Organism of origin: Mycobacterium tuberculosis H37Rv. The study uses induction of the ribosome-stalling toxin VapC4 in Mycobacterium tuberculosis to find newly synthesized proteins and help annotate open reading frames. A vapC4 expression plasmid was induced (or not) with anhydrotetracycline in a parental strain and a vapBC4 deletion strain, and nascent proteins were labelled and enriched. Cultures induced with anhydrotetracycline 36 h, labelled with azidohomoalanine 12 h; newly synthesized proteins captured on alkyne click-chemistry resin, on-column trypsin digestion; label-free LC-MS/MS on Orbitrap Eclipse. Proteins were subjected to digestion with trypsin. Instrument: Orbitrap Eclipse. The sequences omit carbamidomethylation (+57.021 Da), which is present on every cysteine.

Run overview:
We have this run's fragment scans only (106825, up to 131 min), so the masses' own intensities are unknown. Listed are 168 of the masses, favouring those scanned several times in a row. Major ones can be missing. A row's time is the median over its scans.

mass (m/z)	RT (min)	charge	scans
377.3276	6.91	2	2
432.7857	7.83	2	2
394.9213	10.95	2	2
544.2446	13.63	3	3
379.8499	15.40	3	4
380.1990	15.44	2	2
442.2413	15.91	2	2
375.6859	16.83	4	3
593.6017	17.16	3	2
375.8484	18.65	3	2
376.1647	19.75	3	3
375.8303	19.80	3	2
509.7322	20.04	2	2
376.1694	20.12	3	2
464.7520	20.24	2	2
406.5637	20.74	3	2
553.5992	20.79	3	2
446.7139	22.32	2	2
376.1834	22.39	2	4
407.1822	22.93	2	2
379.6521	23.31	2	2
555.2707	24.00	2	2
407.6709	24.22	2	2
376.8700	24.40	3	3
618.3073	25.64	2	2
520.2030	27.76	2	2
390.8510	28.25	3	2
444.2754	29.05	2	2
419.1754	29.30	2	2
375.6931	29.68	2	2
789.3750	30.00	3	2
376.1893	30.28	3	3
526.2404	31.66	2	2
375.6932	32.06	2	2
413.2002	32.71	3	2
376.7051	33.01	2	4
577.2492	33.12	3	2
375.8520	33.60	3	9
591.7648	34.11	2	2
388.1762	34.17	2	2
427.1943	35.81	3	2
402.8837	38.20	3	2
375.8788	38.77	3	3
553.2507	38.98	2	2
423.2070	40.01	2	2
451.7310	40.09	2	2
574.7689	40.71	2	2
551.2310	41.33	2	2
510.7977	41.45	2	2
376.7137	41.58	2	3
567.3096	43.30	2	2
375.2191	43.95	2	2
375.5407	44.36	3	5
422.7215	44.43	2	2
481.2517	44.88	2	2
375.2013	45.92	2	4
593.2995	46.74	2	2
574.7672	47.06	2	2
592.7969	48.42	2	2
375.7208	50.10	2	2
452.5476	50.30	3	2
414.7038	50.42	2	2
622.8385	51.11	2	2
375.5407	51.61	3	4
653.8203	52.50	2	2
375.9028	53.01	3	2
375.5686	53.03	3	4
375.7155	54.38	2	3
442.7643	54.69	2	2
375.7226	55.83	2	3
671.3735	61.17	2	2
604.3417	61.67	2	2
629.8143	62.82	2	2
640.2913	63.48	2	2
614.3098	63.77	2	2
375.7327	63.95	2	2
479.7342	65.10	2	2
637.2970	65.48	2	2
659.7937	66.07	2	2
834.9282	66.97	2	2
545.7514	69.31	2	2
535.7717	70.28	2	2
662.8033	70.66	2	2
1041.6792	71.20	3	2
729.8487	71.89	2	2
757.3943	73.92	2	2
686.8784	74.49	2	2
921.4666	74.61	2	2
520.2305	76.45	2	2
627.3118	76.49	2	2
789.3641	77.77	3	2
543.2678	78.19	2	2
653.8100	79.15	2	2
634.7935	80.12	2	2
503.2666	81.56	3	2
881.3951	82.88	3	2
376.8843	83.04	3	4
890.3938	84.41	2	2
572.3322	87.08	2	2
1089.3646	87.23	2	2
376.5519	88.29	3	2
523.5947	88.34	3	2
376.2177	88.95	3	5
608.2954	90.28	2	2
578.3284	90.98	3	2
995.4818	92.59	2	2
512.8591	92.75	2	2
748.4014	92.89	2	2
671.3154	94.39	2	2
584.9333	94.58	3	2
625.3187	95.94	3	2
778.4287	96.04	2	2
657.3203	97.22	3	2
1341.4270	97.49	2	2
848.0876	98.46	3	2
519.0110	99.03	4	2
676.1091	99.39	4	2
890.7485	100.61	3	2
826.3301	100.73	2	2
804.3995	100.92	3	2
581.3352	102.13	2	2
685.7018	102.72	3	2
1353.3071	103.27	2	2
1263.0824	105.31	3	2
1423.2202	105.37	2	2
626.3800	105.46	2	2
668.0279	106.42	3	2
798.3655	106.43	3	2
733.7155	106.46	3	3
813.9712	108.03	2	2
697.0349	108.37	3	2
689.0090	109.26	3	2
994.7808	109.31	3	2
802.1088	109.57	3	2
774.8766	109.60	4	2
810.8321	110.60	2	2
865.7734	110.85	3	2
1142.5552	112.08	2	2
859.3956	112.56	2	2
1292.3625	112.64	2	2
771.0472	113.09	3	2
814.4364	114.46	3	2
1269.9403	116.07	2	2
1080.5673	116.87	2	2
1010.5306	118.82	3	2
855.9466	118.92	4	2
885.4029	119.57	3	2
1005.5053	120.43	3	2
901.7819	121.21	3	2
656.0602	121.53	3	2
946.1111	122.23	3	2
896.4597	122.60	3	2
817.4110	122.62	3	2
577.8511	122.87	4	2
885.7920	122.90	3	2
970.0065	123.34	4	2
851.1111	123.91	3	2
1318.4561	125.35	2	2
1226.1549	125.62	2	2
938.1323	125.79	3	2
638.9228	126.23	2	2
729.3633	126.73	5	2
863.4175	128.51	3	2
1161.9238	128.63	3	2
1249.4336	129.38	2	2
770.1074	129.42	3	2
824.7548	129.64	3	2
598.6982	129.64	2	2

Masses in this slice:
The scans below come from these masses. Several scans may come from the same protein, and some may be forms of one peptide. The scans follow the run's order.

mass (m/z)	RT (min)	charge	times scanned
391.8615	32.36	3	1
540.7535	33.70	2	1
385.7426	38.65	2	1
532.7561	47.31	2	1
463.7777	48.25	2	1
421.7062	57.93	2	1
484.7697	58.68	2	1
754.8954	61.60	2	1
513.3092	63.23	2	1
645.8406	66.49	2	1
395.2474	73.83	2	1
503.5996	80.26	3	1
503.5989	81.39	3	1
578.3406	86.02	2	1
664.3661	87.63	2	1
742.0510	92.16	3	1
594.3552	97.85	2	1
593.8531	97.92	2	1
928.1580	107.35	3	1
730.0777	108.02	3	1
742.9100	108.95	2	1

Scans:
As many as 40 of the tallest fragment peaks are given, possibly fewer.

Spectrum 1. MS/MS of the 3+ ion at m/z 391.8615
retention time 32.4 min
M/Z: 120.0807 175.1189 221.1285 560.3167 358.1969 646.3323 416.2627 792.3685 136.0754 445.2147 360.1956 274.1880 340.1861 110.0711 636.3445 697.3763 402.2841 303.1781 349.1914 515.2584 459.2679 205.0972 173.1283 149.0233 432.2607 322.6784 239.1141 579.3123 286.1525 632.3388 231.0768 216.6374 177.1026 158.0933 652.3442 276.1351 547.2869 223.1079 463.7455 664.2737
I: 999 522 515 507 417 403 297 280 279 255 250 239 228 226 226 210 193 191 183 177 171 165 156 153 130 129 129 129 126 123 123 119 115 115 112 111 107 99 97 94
Sequences that fit:
#1 NGIPCDDVRK (90%)
Peak assignments: 792.3685 [y6], 445.2147 [y7^2], 402.2841 [y3], 632.3388 [y5]

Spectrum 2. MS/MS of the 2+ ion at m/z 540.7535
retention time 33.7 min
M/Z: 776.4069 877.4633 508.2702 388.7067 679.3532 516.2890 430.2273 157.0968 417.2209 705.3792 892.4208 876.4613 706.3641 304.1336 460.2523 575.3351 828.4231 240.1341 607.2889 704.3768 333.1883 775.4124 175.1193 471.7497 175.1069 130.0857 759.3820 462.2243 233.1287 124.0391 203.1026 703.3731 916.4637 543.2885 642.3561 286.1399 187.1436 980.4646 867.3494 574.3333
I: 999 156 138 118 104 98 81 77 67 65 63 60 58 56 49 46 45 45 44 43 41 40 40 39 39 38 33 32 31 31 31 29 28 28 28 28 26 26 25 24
Sequences that fit:
#1 STGEVM(ox)GIDR (90%)
Peak assignments: 892.4208 [y8], 460.2523 [y4], 828.4231 [y8-CH4SO], 607.2889 [y5], 175.1193 [y1], 543.2885 [y5-CH4SO], 642.3561 [y6-CH4SO]
Likely also present: VGM(ox)PYVNQR (2+), giving 157.0968 [b2], 304.1336 [b3], 417.2209 [y3], 516.2890 [y4], 679.3532 [y5], 776.4069 [y6], 980.4646 [y8]

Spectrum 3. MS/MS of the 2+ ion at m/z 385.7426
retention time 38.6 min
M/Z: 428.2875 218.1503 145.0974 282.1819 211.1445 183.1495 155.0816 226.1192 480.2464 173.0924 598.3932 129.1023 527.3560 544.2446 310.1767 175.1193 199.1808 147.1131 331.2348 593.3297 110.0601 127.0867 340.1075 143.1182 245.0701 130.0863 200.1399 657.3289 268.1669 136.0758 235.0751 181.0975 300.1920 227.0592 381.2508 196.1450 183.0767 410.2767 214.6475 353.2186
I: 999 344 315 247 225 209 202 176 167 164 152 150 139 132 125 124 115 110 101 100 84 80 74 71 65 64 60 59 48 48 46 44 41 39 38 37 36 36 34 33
Sequences that fit:
#1 ATAVPLAK (99%)
Peak assignments: 428.2875 [y4], 218.1503 [y2], 145.0974 [a2], 282.1819 [internal-PLA], 211.1445 [internal-PL], 183.1495 [internal-PL-CO], 155.0816 [b2-H2O], 226.1192 [b3-H2O], 173.0924 [b2], 598.3932 [y6], 129.1023 [y1-H2O], 527.3560 [y5], 147.1131 [y1], 331.2348 [y3], 130.0863 [y1-NH3], 200.1399 [y2-H2O], 268.1669 [internal-AVP], 381.2508 [internal-AVPL], 410.2767 [y4-H2O], 214.6475 [y4^2]

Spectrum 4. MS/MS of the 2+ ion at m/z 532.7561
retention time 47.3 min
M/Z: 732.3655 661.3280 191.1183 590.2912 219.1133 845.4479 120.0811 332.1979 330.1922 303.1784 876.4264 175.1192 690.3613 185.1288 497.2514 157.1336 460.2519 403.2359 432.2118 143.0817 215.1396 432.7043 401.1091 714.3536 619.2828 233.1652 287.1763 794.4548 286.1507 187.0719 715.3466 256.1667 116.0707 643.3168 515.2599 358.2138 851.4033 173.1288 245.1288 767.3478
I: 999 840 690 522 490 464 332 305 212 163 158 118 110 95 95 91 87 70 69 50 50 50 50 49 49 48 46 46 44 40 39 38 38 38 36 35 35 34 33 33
Compared with scan 2, the neutral mass is about 15.99 Da lighter. Shared peaks include that scan's y1 and y4. Moved by the same mass: that scan's y8 to 876.4264.
Sequences that fit:
#1 STGEVMGIDR (90%)
Peak assignments: 876.4264 [y8], 175.1192 [y1], 690.3613 [y6], 460.2519 [y4]
Likely also present: AFLAAGTEQR (2+), giving 219.1133 [b2], 303.1784 [y2], 332.1979 [b3], 403.2359 [b4], 590.2912 [y5], 661.3280 [y6], 732.3655 [y7], 845.4479 [y8]

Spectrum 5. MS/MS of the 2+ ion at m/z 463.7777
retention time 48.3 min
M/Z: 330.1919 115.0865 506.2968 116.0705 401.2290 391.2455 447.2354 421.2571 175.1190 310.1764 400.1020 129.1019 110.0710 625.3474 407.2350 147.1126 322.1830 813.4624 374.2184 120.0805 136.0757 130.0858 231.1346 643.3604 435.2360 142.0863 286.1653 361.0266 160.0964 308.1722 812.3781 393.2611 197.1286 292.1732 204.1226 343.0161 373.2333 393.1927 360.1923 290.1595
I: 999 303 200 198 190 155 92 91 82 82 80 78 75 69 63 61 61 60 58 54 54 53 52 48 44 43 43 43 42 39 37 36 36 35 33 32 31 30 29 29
Sequences that fit:
#1 LGIHPVYK (99%)
Peak assignments: 506.2968 [y4], 421.2571 [b4], 310.1764 [y2], 129.1019 [y1-H2O], 110.0710 [Imm-H], 407.2350 [y7^2], 147.1126 [y1], 322.1830 [y5^2], 813.4624 [y7], 136.0757 [Imm-Y], 130.0858 [y1-NH3], 643.3604 [y5], 308.1722 [internal-GIH], 393.2611 [a4], 360.1923 [internal-PVY]

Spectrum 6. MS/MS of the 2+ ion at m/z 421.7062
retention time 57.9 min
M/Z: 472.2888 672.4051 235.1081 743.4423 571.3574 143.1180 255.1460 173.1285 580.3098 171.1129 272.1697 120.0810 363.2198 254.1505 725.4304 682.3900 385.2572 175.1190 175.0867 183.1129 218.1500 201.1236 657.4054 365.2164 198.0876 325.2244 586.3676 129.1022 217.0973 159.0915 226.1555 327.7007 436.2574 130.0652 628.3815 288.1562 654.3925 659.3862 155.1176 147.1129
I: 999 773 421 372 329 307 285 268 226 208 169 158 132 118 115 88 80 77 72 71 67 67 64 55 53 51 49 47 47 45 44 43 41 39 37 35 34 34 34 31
Sequences that fit:
#1 DFGSAFAK (99%)
Peak assignments: 235.1081 [a2], 580.3098 [y6], 120.0810 [Imm-F], 218.1500 [y2], 201.1236 [y2-NH3], 365.2164 [y3], 129.1022 [y1-H2O], 436.2574 [y4], 147.1129 [y1]
Likely also present: VATVSLPR (2+), giving 171.1129 [b2], 175.1190 [y1], 272.1697 [y2], 385.2572 [y3], 472.2888 [y4], 571.3574 [y5], 672.4051 [y6], 743.4423 [y7]

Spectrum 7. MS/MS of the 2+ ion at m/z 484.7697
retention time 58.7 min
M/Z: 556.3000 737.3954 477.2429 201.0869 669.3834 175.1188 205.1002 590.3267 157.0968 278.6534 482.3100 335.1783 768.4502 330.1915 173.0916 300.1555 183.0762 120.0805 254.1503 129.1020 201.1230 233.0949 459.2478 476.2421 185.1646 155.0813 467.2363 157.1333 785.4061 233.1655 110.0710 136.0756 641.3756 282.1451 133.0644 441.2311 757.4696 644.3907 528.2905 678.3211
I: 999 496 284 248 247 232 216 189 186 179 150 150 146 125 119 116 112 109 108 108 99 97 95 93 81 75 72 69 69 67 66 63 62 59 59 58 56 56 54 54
Sequences that fit:
#1 EAVLPFHR (99%)
Peak assignments: 556.3000 [y4], 201.0869 [b2], 669.3834 [y5], 175.1188 [y1], 278.6534 [y4^2], 768.4502 [y6], 173.0916 [a2], 300.1555 [b3], 183.0762 [b2-H2O], 120.0805 [Imm-F], 459.2478 [y3], 110.0710 [Imm-H], 282.1451 [b3-H2O]

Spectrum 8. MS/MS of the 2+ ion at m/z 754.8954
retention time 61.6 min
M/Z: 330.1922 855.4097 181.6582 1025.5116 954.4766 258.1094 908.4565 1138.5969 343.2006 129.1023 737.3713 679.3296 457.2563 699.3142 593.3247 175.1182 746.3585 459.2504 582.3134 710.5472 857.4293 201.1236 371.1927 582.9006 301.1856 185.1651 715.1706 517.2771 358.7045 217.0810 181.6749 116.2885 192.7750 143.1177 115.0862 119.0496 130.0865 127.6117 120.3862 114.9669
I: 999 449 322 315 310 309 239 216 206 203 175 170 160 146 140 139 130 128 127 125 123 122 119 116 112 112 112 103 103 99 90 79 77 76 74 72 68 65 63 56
Sequences that fit:
#1 AEGLLAVTGDGAHAAR (90%)
Peak assignments: 855.4097 [y9], 1025.5116 [y11], 954.4766 [y10], 258.1094 [b3], 1138.5969 [y12], 343.2006 [a4], 679.3296 [y7-H2O], 175.1182 [y1], 582.3134 [y6], 371.1927 [b4]

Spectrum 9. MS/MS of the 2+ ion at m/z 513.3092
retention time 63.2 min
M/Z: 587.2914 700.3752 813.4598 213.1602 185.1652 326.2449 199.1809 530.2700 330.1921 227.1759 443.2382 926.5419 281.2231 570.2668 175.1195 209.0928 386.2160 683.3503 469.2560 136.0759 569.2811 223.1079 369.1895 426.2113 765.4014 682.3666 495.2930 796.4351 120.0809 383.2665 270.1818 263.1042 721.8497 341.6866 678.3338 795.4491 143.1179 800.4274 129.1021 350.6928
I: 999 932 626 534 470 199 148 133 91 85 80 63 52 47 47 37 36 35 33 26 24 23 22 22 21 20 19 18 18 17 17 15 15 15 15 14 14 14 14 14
Sequences that fit:
#1 VLILGSGPNR (99%)
Peak assignments: 587.2914 [y6], 700.3752 [y7], 813.4598 [y8], 213.1602 [b2], 185.1652 [a2], 326.2449 [b3], 199.1809 [internal-LI-CO], 530.2700 [y5], 227.1759 [internal-LI], 443.2382 [y4], 926.5419 [y9], 570.2668 [y6-NH3], 175.1195 [y1], 386.2160 [y3], 683.3503 [y7-NH3], 569.2811 [y6-H2O], 369.1895 [y3-NH3], 426.2113 [y4-NH3], 682.3666 [y7-H2O], 796.4351 [y8-NH3], 341.6866 [y7-H2O^2], 795.4491 [y8-H2O], 350.6928 [y7^2]

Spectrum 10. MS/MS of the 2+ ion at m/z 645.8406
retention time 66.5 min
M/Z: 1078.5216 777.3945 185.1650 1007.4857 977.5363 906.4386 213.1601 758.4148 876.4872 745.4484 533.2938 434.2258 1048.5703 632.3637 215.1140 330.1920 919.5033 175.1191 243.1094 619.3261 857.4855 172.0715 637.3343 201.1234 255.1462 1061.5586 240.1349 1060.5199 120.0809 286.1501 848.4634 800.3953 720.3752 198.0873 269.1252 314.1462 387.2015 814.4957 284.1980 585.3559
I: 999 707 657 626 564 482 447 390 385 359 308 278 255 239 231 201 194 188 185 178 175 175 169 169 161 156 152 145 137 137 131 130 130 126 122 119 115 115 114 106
Sequences that fit:
#1 VLATEGTAEMLR (99%)
Peak assignments: 1078.5216 [y10], 777.3945 [y7], 185.1650 [a2], 1007.4857 [y9], 906.4386 [y8], 213.1601 [b2], 175.1191 [y1], 619.3261 [y5], 637.3343 [precursor-NH3^2], 1060.5199 [y10-H2O], 720.3752 [y6], 284.1980 [b3]

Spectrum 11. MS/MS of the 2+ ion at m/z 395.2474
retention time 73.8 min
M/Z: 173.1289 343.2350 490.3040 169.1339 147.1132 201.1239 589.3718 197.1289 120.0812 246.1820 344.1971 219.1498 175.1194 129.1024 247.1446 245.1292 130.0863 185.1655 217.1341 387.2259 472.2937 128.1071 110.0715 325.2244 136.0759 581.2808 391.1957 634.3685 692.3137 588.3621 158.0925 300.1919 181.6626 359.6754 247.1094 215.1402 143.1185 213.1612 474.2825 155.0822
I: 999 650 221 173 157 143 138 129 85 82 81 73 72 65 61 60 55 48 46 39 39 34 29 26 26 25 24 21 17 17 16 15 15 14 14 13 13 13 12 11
Sequences that fit:
#1 SLVFPVK (99%)
Peak assignments: 173.1289 [a2], 343.2350 [y3], 490.3040 [y4], 169.1339 [internal-PV-CO], 147.1132 [y1], 201.1239 [b2], 589.3718 [y5], 197.1289 [internal-PV], 120.0812 [Imm-F], 246.1820 [y2], 344.1971 [internal-VFP], 219.1498 [internal-VF-CO], 129.1024 [y1-H2O], 247.1446 [internal-VF], 245.1292 [internal-FP], 130.0863 [y1-NH3], 185.1655 [internal-LV-CO], 217.1341 [internal-FP-CO], 472.2937 [y4-H2O], 325.2244 [y3-H2O], 300.1919 [b3], 213.1612 [internal-LV]

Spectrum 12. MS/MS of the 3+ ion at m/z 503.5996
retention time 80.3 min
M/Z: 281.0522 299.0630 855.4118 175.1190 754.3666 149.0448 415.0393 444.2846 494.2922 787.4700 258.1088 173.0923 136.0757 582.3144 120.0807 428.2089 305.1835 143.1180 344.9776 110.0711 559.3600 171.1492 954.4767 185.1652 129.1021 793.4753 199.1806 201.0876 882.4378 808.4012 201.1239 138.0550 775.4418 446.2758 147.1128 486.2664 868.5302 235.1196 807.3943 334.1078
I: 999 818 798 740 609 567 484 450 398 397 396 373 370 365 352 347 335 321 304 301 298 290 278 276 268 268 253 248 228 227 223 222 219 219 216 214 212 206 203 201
The same neutral mass as scan 8, at another charge, but 19 min later. Recurring here: that scan's b3, y1, y6, y9 and y10.
Sequences that fit:
#1 AEGLLAVTGDGAHAAR (90%)
Peak assignments: 855.4118 [y9], 175.1190 [y1], 754.3666 [y8], 258.1088 [b3], 173.0923 [a2], 582.3144 [y6], 428.2089 [y9^2], 110.0711 [Imm-H], 954.4767 [y10], 201.0876 [b2]

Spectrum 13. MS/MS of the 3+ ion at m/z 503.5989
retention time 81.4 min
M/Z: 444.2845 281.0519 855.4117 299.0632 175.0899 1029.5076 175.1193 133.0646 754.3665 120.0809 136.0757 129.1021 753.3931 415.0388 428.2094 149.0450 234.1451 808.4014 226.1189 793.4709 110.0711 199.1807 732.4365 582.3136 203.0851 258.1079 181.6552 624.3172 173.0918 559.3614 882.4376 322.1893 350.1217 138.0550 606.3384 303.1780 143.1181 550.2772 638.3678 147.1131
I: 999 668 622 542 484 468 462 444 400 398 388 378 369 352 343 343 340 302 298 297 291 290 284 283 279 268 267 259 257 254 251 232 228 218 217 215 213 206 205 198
The same neutral mass as scan 8, in a different charge state, but 20 min later. The peaks in common include scan 8's b3, y1, y6 and y9.
Sequences that fit:
#1 AEGLLAVTGDGAHAAR (90%)
Peak assignments: 855.4117 [y9], 175.1193 [y1], 754.3665 [y8], 428.2094 [y9^2], 110.0711 [Imm-H], 582.3136 [y6], 258.1079 [b3], 173.0918 [a2]
Likely also present: MAM(ox)MFEDGHPLSK (3+), giving 147.1131 [y1], 203.0851 [b2], 234.1451 [y2], 350.1217 [b3], 444.2845 [y4], 638.3678 [y6], 753.3931 [y7], 882.4376 [y8], 1029.5076 [y9]

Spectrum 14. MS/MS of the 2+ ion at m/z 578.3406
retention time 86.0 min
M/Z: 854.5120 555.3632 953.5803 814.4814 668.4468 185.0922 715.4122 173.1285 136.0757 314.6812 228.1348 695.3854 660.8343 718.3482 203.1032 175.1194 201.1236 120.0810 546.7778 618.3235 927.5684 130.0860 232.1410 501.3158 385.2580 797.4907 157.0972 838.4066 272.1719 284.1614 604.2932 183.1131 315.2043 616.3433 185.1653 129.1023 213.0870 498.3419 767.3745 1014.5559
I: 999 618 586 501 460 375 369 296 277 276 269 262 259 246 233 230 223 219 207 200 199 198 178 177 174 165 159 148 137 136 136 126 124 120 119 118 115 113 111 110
Sequences that fit:
#1 TTVGEIGILPR (99%)
Peak assignments: 854.5120 [y8], 555.3632 [y5], 953.5803 [y9], 668.4468 [y6], 185.0922 [b2-H2O], 173.1285 [internal-TV-CO], 203.1032 [b2], 175.1194 [y1], 201.1236 [internal-TV], 385.2580 [y3], 797.4907 [y7], 157.0972 [internal-VG], 272.1719 [y2], 284.1614 [b3-H2O], 183.1131 [internal-TV-H2O], 129.1023 [internal-VG-CO], 498.3419 [y4]
Likely also present: GAVIVVDNVIR (2+), giving 228.1348 [b3], 501.3158 [y4], 616.3433 [y5], 715.4122 [y6], 814.4814 [y7], 927.5684 [y8]

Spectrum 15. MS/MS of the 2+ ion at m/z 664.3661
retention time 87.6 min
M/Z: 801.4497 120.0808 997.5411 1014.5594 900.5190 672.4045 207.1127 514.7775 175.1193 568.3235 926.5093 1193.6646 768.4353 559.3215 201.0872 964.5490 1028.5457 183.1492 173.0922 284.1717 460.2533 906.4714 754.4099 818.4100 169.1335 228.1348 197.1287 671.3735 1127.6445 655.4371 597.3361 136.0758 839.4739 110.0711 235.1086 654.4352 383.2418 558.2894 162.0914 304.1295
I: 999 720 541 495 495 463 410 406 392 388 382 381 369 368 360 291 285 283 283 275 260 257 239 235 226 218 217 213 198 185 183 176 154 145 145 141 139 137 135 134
Sequences that fit:
#1 AELNVEIVAVDR (99%)
Peak assignments: 801.4497 [y7], 997.5411 [y9-NH3], 1014.5594 [y9], 900.5190 [y8], 672.4045 [y6], 175.1193 [y1], 559.3215 [y5], 201.0872 [b2], 173.0922 [a2], 460.2533 [y4], 1127.6445 [y10]
Likely also present: FSSFNDTPVASASIGQVHK (3+), giving 235.1086 [b2], 284.1717 [y2], 383.2418 [y3], 568.3235 [y5], 768.4353 [y7], 839.4739 [y8], 926.5093 [y9], 1193.6646 [y12]

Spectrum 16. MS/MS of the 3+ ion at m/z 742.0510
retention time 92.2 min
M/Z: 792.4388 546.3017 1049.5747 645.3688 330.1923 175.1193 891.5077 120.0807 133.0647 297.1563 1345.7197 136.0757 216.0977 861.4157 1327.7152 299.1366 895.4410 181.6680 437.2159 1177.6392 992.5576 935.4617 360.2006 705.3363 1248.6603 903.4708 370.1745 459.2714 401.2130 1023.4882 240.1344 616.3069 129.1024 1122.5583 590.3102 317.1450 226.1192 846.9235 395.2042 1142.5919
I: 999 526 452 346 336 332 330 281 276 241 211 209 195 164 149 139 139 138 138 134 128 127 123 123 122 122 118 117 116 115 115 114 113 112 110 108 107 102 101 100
Sequences that fit:
#1 SQTAAYGSLPAQGTVFVSVANR (99%)
Peak assignments: 792.4388 [y7], 546.3017 [y5], 1049.5747 [y10], 645.3688 [y6], 175.1193 [y1], 891.5077 [y8], 120.0807 [Imm-F], 297.1563 [internal-PAQ], 1345.7197 [y13], 136.0757 [Imm-Y], 216.0977 [b2], 861.4157 [b9-H2O], 1327.7152 [y13-H2O], 299.1366 [b3-H2O], 1177.6392 [y11], 992.5576 [y9], 360.2006 [y3], 1248.6603 [y12], 370.1745 [b4-H2O], 459.2714 [y4], 317.1450 [b3]

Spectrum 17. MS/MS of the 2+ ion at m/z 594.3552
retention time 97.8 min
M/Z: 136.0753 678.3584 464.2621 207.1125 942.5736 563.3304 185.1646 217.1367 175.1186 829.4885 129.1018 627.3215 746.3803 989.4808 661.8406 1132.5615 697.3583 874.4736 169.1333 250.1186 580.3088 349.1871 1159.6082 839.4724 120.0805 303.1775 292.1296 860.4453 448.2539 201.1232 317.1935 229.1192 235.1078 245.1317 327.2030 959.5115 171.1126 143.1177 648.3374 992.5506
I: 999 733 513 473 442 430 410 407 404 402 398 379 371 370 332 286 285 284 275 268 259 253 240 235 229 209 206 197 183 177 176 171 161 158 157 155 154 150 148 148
Sequences that fit:
#1 IMLGATIAQLR via the M+1 peak (65%)
Peak assignments: 942.5736 [y9], 217.1367 [a2], 175.1186 [y1], 829.4885 [y8], 245.1317 [b2]

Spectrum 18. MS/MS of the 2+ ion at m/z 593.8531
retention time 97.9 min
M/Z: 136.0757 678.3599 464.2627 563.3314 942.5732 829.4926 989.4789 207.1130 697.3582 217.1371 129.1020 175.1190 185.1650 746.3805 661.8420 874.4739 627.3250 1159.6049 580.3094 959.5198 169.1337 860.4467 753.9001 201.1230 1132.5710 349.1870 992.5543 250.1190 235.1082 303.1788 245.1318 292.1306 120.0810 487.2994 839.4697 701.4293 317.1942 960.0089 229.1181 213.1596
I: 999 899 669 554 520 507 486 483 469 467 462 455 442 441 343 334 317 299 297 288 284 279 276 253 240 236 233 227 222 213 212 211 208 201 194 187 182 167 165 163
Sequences that fit:
#1 IMLGATIAQLR (99%)
Peak assignments: 942.5732 [y9], 829.4926 [y8], 217.1371 [a2], 175.1190 [y1], 245.1318 [b2], 487.2994 [y4], 701.4293 [y6]
Likely also present: YAGIKDPDEIDVFAAR (3+), giving 235.1082 [b2], 292.1306 [b3], 317.1942 [y3], 464.2627 [y4], 563.3314 [y5], 678.3599 [y6], 1132.5710 [y10]

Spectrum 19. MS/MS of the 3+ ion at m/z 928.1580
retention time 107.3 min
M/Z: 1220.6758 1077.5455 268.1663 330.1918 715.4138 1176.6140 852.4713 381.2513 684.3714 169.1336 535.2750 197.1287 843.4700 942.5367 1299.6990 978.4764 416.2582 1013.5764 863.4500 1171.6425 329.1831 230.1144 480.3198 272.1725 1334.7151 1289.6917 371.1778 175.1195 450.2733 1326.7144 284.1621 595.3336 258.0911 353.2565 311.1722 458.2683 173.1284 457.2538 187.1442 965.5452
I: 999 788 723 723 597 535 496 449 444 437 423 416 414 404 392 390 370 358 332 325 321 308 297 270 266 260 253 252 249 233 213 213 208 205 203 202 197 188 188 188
Sequences that fit:
#1 SAAVAGNIPCITTVQGASAAVQGIEAGIR (90%)
Peak assignments: 715.4138 [y7], 684.3714 [b8], 843.4700 [y8], 942.5367 [y9], 1299.6990 [y14], 416.2582 [y4], 1013.5764 [y10], 1171.6425 [y12], 329.1831 [b4], 230.1144 [b3], 371.1778 [internal-IPC], 175.1195 [y1], 311.1722 [b4-H2O]
Likely also present: VSLPVALVVDGATVTTDAK (2+), giving 535.2750 [y5], 863.4500 [y9], 978.4764 [y10], 1077.5455 [y11], 1176.6140 [y12], 1289.6917 [y13]

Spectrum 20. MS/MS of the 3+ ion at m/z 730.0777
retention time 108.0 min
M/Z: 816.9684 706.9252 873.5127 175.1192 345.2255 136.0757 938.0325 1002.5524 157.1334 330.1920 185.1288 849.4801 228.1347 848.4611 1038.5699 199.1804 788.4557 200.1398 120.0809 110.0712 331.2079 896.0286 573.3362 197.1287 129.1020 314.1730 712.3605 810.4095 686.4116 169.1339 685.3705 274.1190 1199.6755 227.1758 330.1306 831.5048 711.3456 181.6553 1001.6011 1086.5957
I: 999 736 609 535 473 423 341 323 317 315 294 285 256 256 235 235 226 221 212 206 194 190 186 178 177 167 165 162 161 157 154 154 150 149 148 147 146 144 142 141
Sequences that fit:
#1 IAEEIGYPVLVRPSYVLGGR (90%)
Peak assignments: 816.9684 [y15^2], 706.9252 [y13^2], 873.5127 [y16^2], 175.1192 [y1], 136.0757 [Imm-Y], 938.0325 [y17^2], 1002.5524 [y18^2], 157.1334 [a2], 185.1288 [b2], 228.1347 [internal-LGG], 848.4611 [y8], 788.4557 [y14^2], 197.1287 [internal-PV], 314.1730 [b3], 169.1339 [internal-PV-CO], 330.1306 [internal-AEE]

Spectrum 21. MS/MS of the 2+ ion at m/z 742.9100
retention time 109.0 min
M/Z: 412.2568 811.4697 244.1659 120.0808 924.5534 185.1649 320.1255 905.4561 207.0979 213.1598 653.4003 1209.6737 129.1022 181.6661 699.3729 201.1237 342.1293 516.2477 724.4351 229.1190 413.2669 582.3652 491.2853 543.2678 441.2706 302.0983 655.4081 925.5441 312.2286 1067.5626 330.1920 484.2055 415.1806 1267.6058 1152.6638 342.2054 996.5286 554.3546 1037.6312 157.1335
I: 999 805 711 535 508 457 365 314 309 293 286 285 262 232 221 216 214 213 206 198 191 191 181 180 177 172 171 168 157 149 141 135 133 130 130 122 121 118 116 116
Sequences that fit:
#1 GAFGDLLSAAGLPAPK (99%)
Peak assignments: 412.2568 [y4], 811.4697 [y9], 244.1659 [y2], 120.0808 [Imm-F], 924.5534 [y10], 320.1255 [internal-FGD], 653.4003 [y7], 1209.6737 [y13], 129.1022 [y1-H2O], 201.1237 [internal-LS], 724.4351 [y8], 229.1190 [internal-DL], 582.3652 [y6], 1152.6638 [y12], 342.2054 [internal-DLL], 1037.6312 [y11]

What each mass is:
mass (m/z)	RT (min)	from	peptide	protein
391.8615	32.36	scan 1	NGIPCDDVRK	carB
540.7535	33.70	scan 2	STGEVM(ox)GIDR	carB
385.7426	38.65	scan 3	ATAVPLAK	carB
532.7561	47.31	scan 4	STGEVMGIDR	carB
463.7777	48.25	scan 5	LGIHPVYK	carB
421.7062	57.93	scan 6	DFGSAFAK	carB
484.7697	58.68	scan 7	EAVLPFHR	carB
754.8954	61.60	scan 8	AEGLLAVTGDGAHAAR	carB
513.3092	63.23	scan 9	VLILGSGPNR	carB
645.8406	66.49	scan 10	VLATEGTAEMLR	carB
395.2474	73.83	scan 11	SLVFPVK	carB
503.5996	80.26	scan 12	AEGLLAVTGDGAHAAR	carB
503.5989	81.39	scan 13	AEGLLAVTGDGAHAAR	carB
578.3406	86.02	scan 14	TTVGEIGILPR	atpC
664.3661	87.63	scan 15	AELNVEIVAVDR	atpC
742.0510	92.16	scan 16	SQTAAYGSLPAQGTVFVSVANR	carB
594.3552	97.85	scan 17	IMLGATIAQLR via the M+1 peak (uncertain)	carB, if the peptide is right
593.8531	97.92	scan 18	IMLGATIAQLR	carB
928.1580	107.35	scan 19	SAAVAGNIPCITTVQGASAAVQGIEAGIR	carB
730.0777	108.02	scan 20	IAEEIGYPVLVRPSYVLGGR	carB
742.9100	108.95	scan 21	GAFGDLLSAAGLPAPK	carB

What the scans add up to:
- Scans 1, 2, 3, 4, 5, 6, 7, 8, 9, 10, 11, 12, 13, 16, 18, 19, 20 and 21: 15 peptides of Carbamoyl phosphate synthase large chain (carB, P9WPK3). These scans cover residues 522-529, 568-577, 690-705, 718-737, 870-877, 882-908, 916-923, 942-981, 985-991, 1000-1011, 1013-1022 and 1067-1095 of its 1115 residues. Scan 17 may belong here too.
- Scans 14 and 15: 2 peptides of ATP synthase epsilon chain (atpC, P9WPV1). These scans cover residues 2-13 and 27-37 of its 121 residues.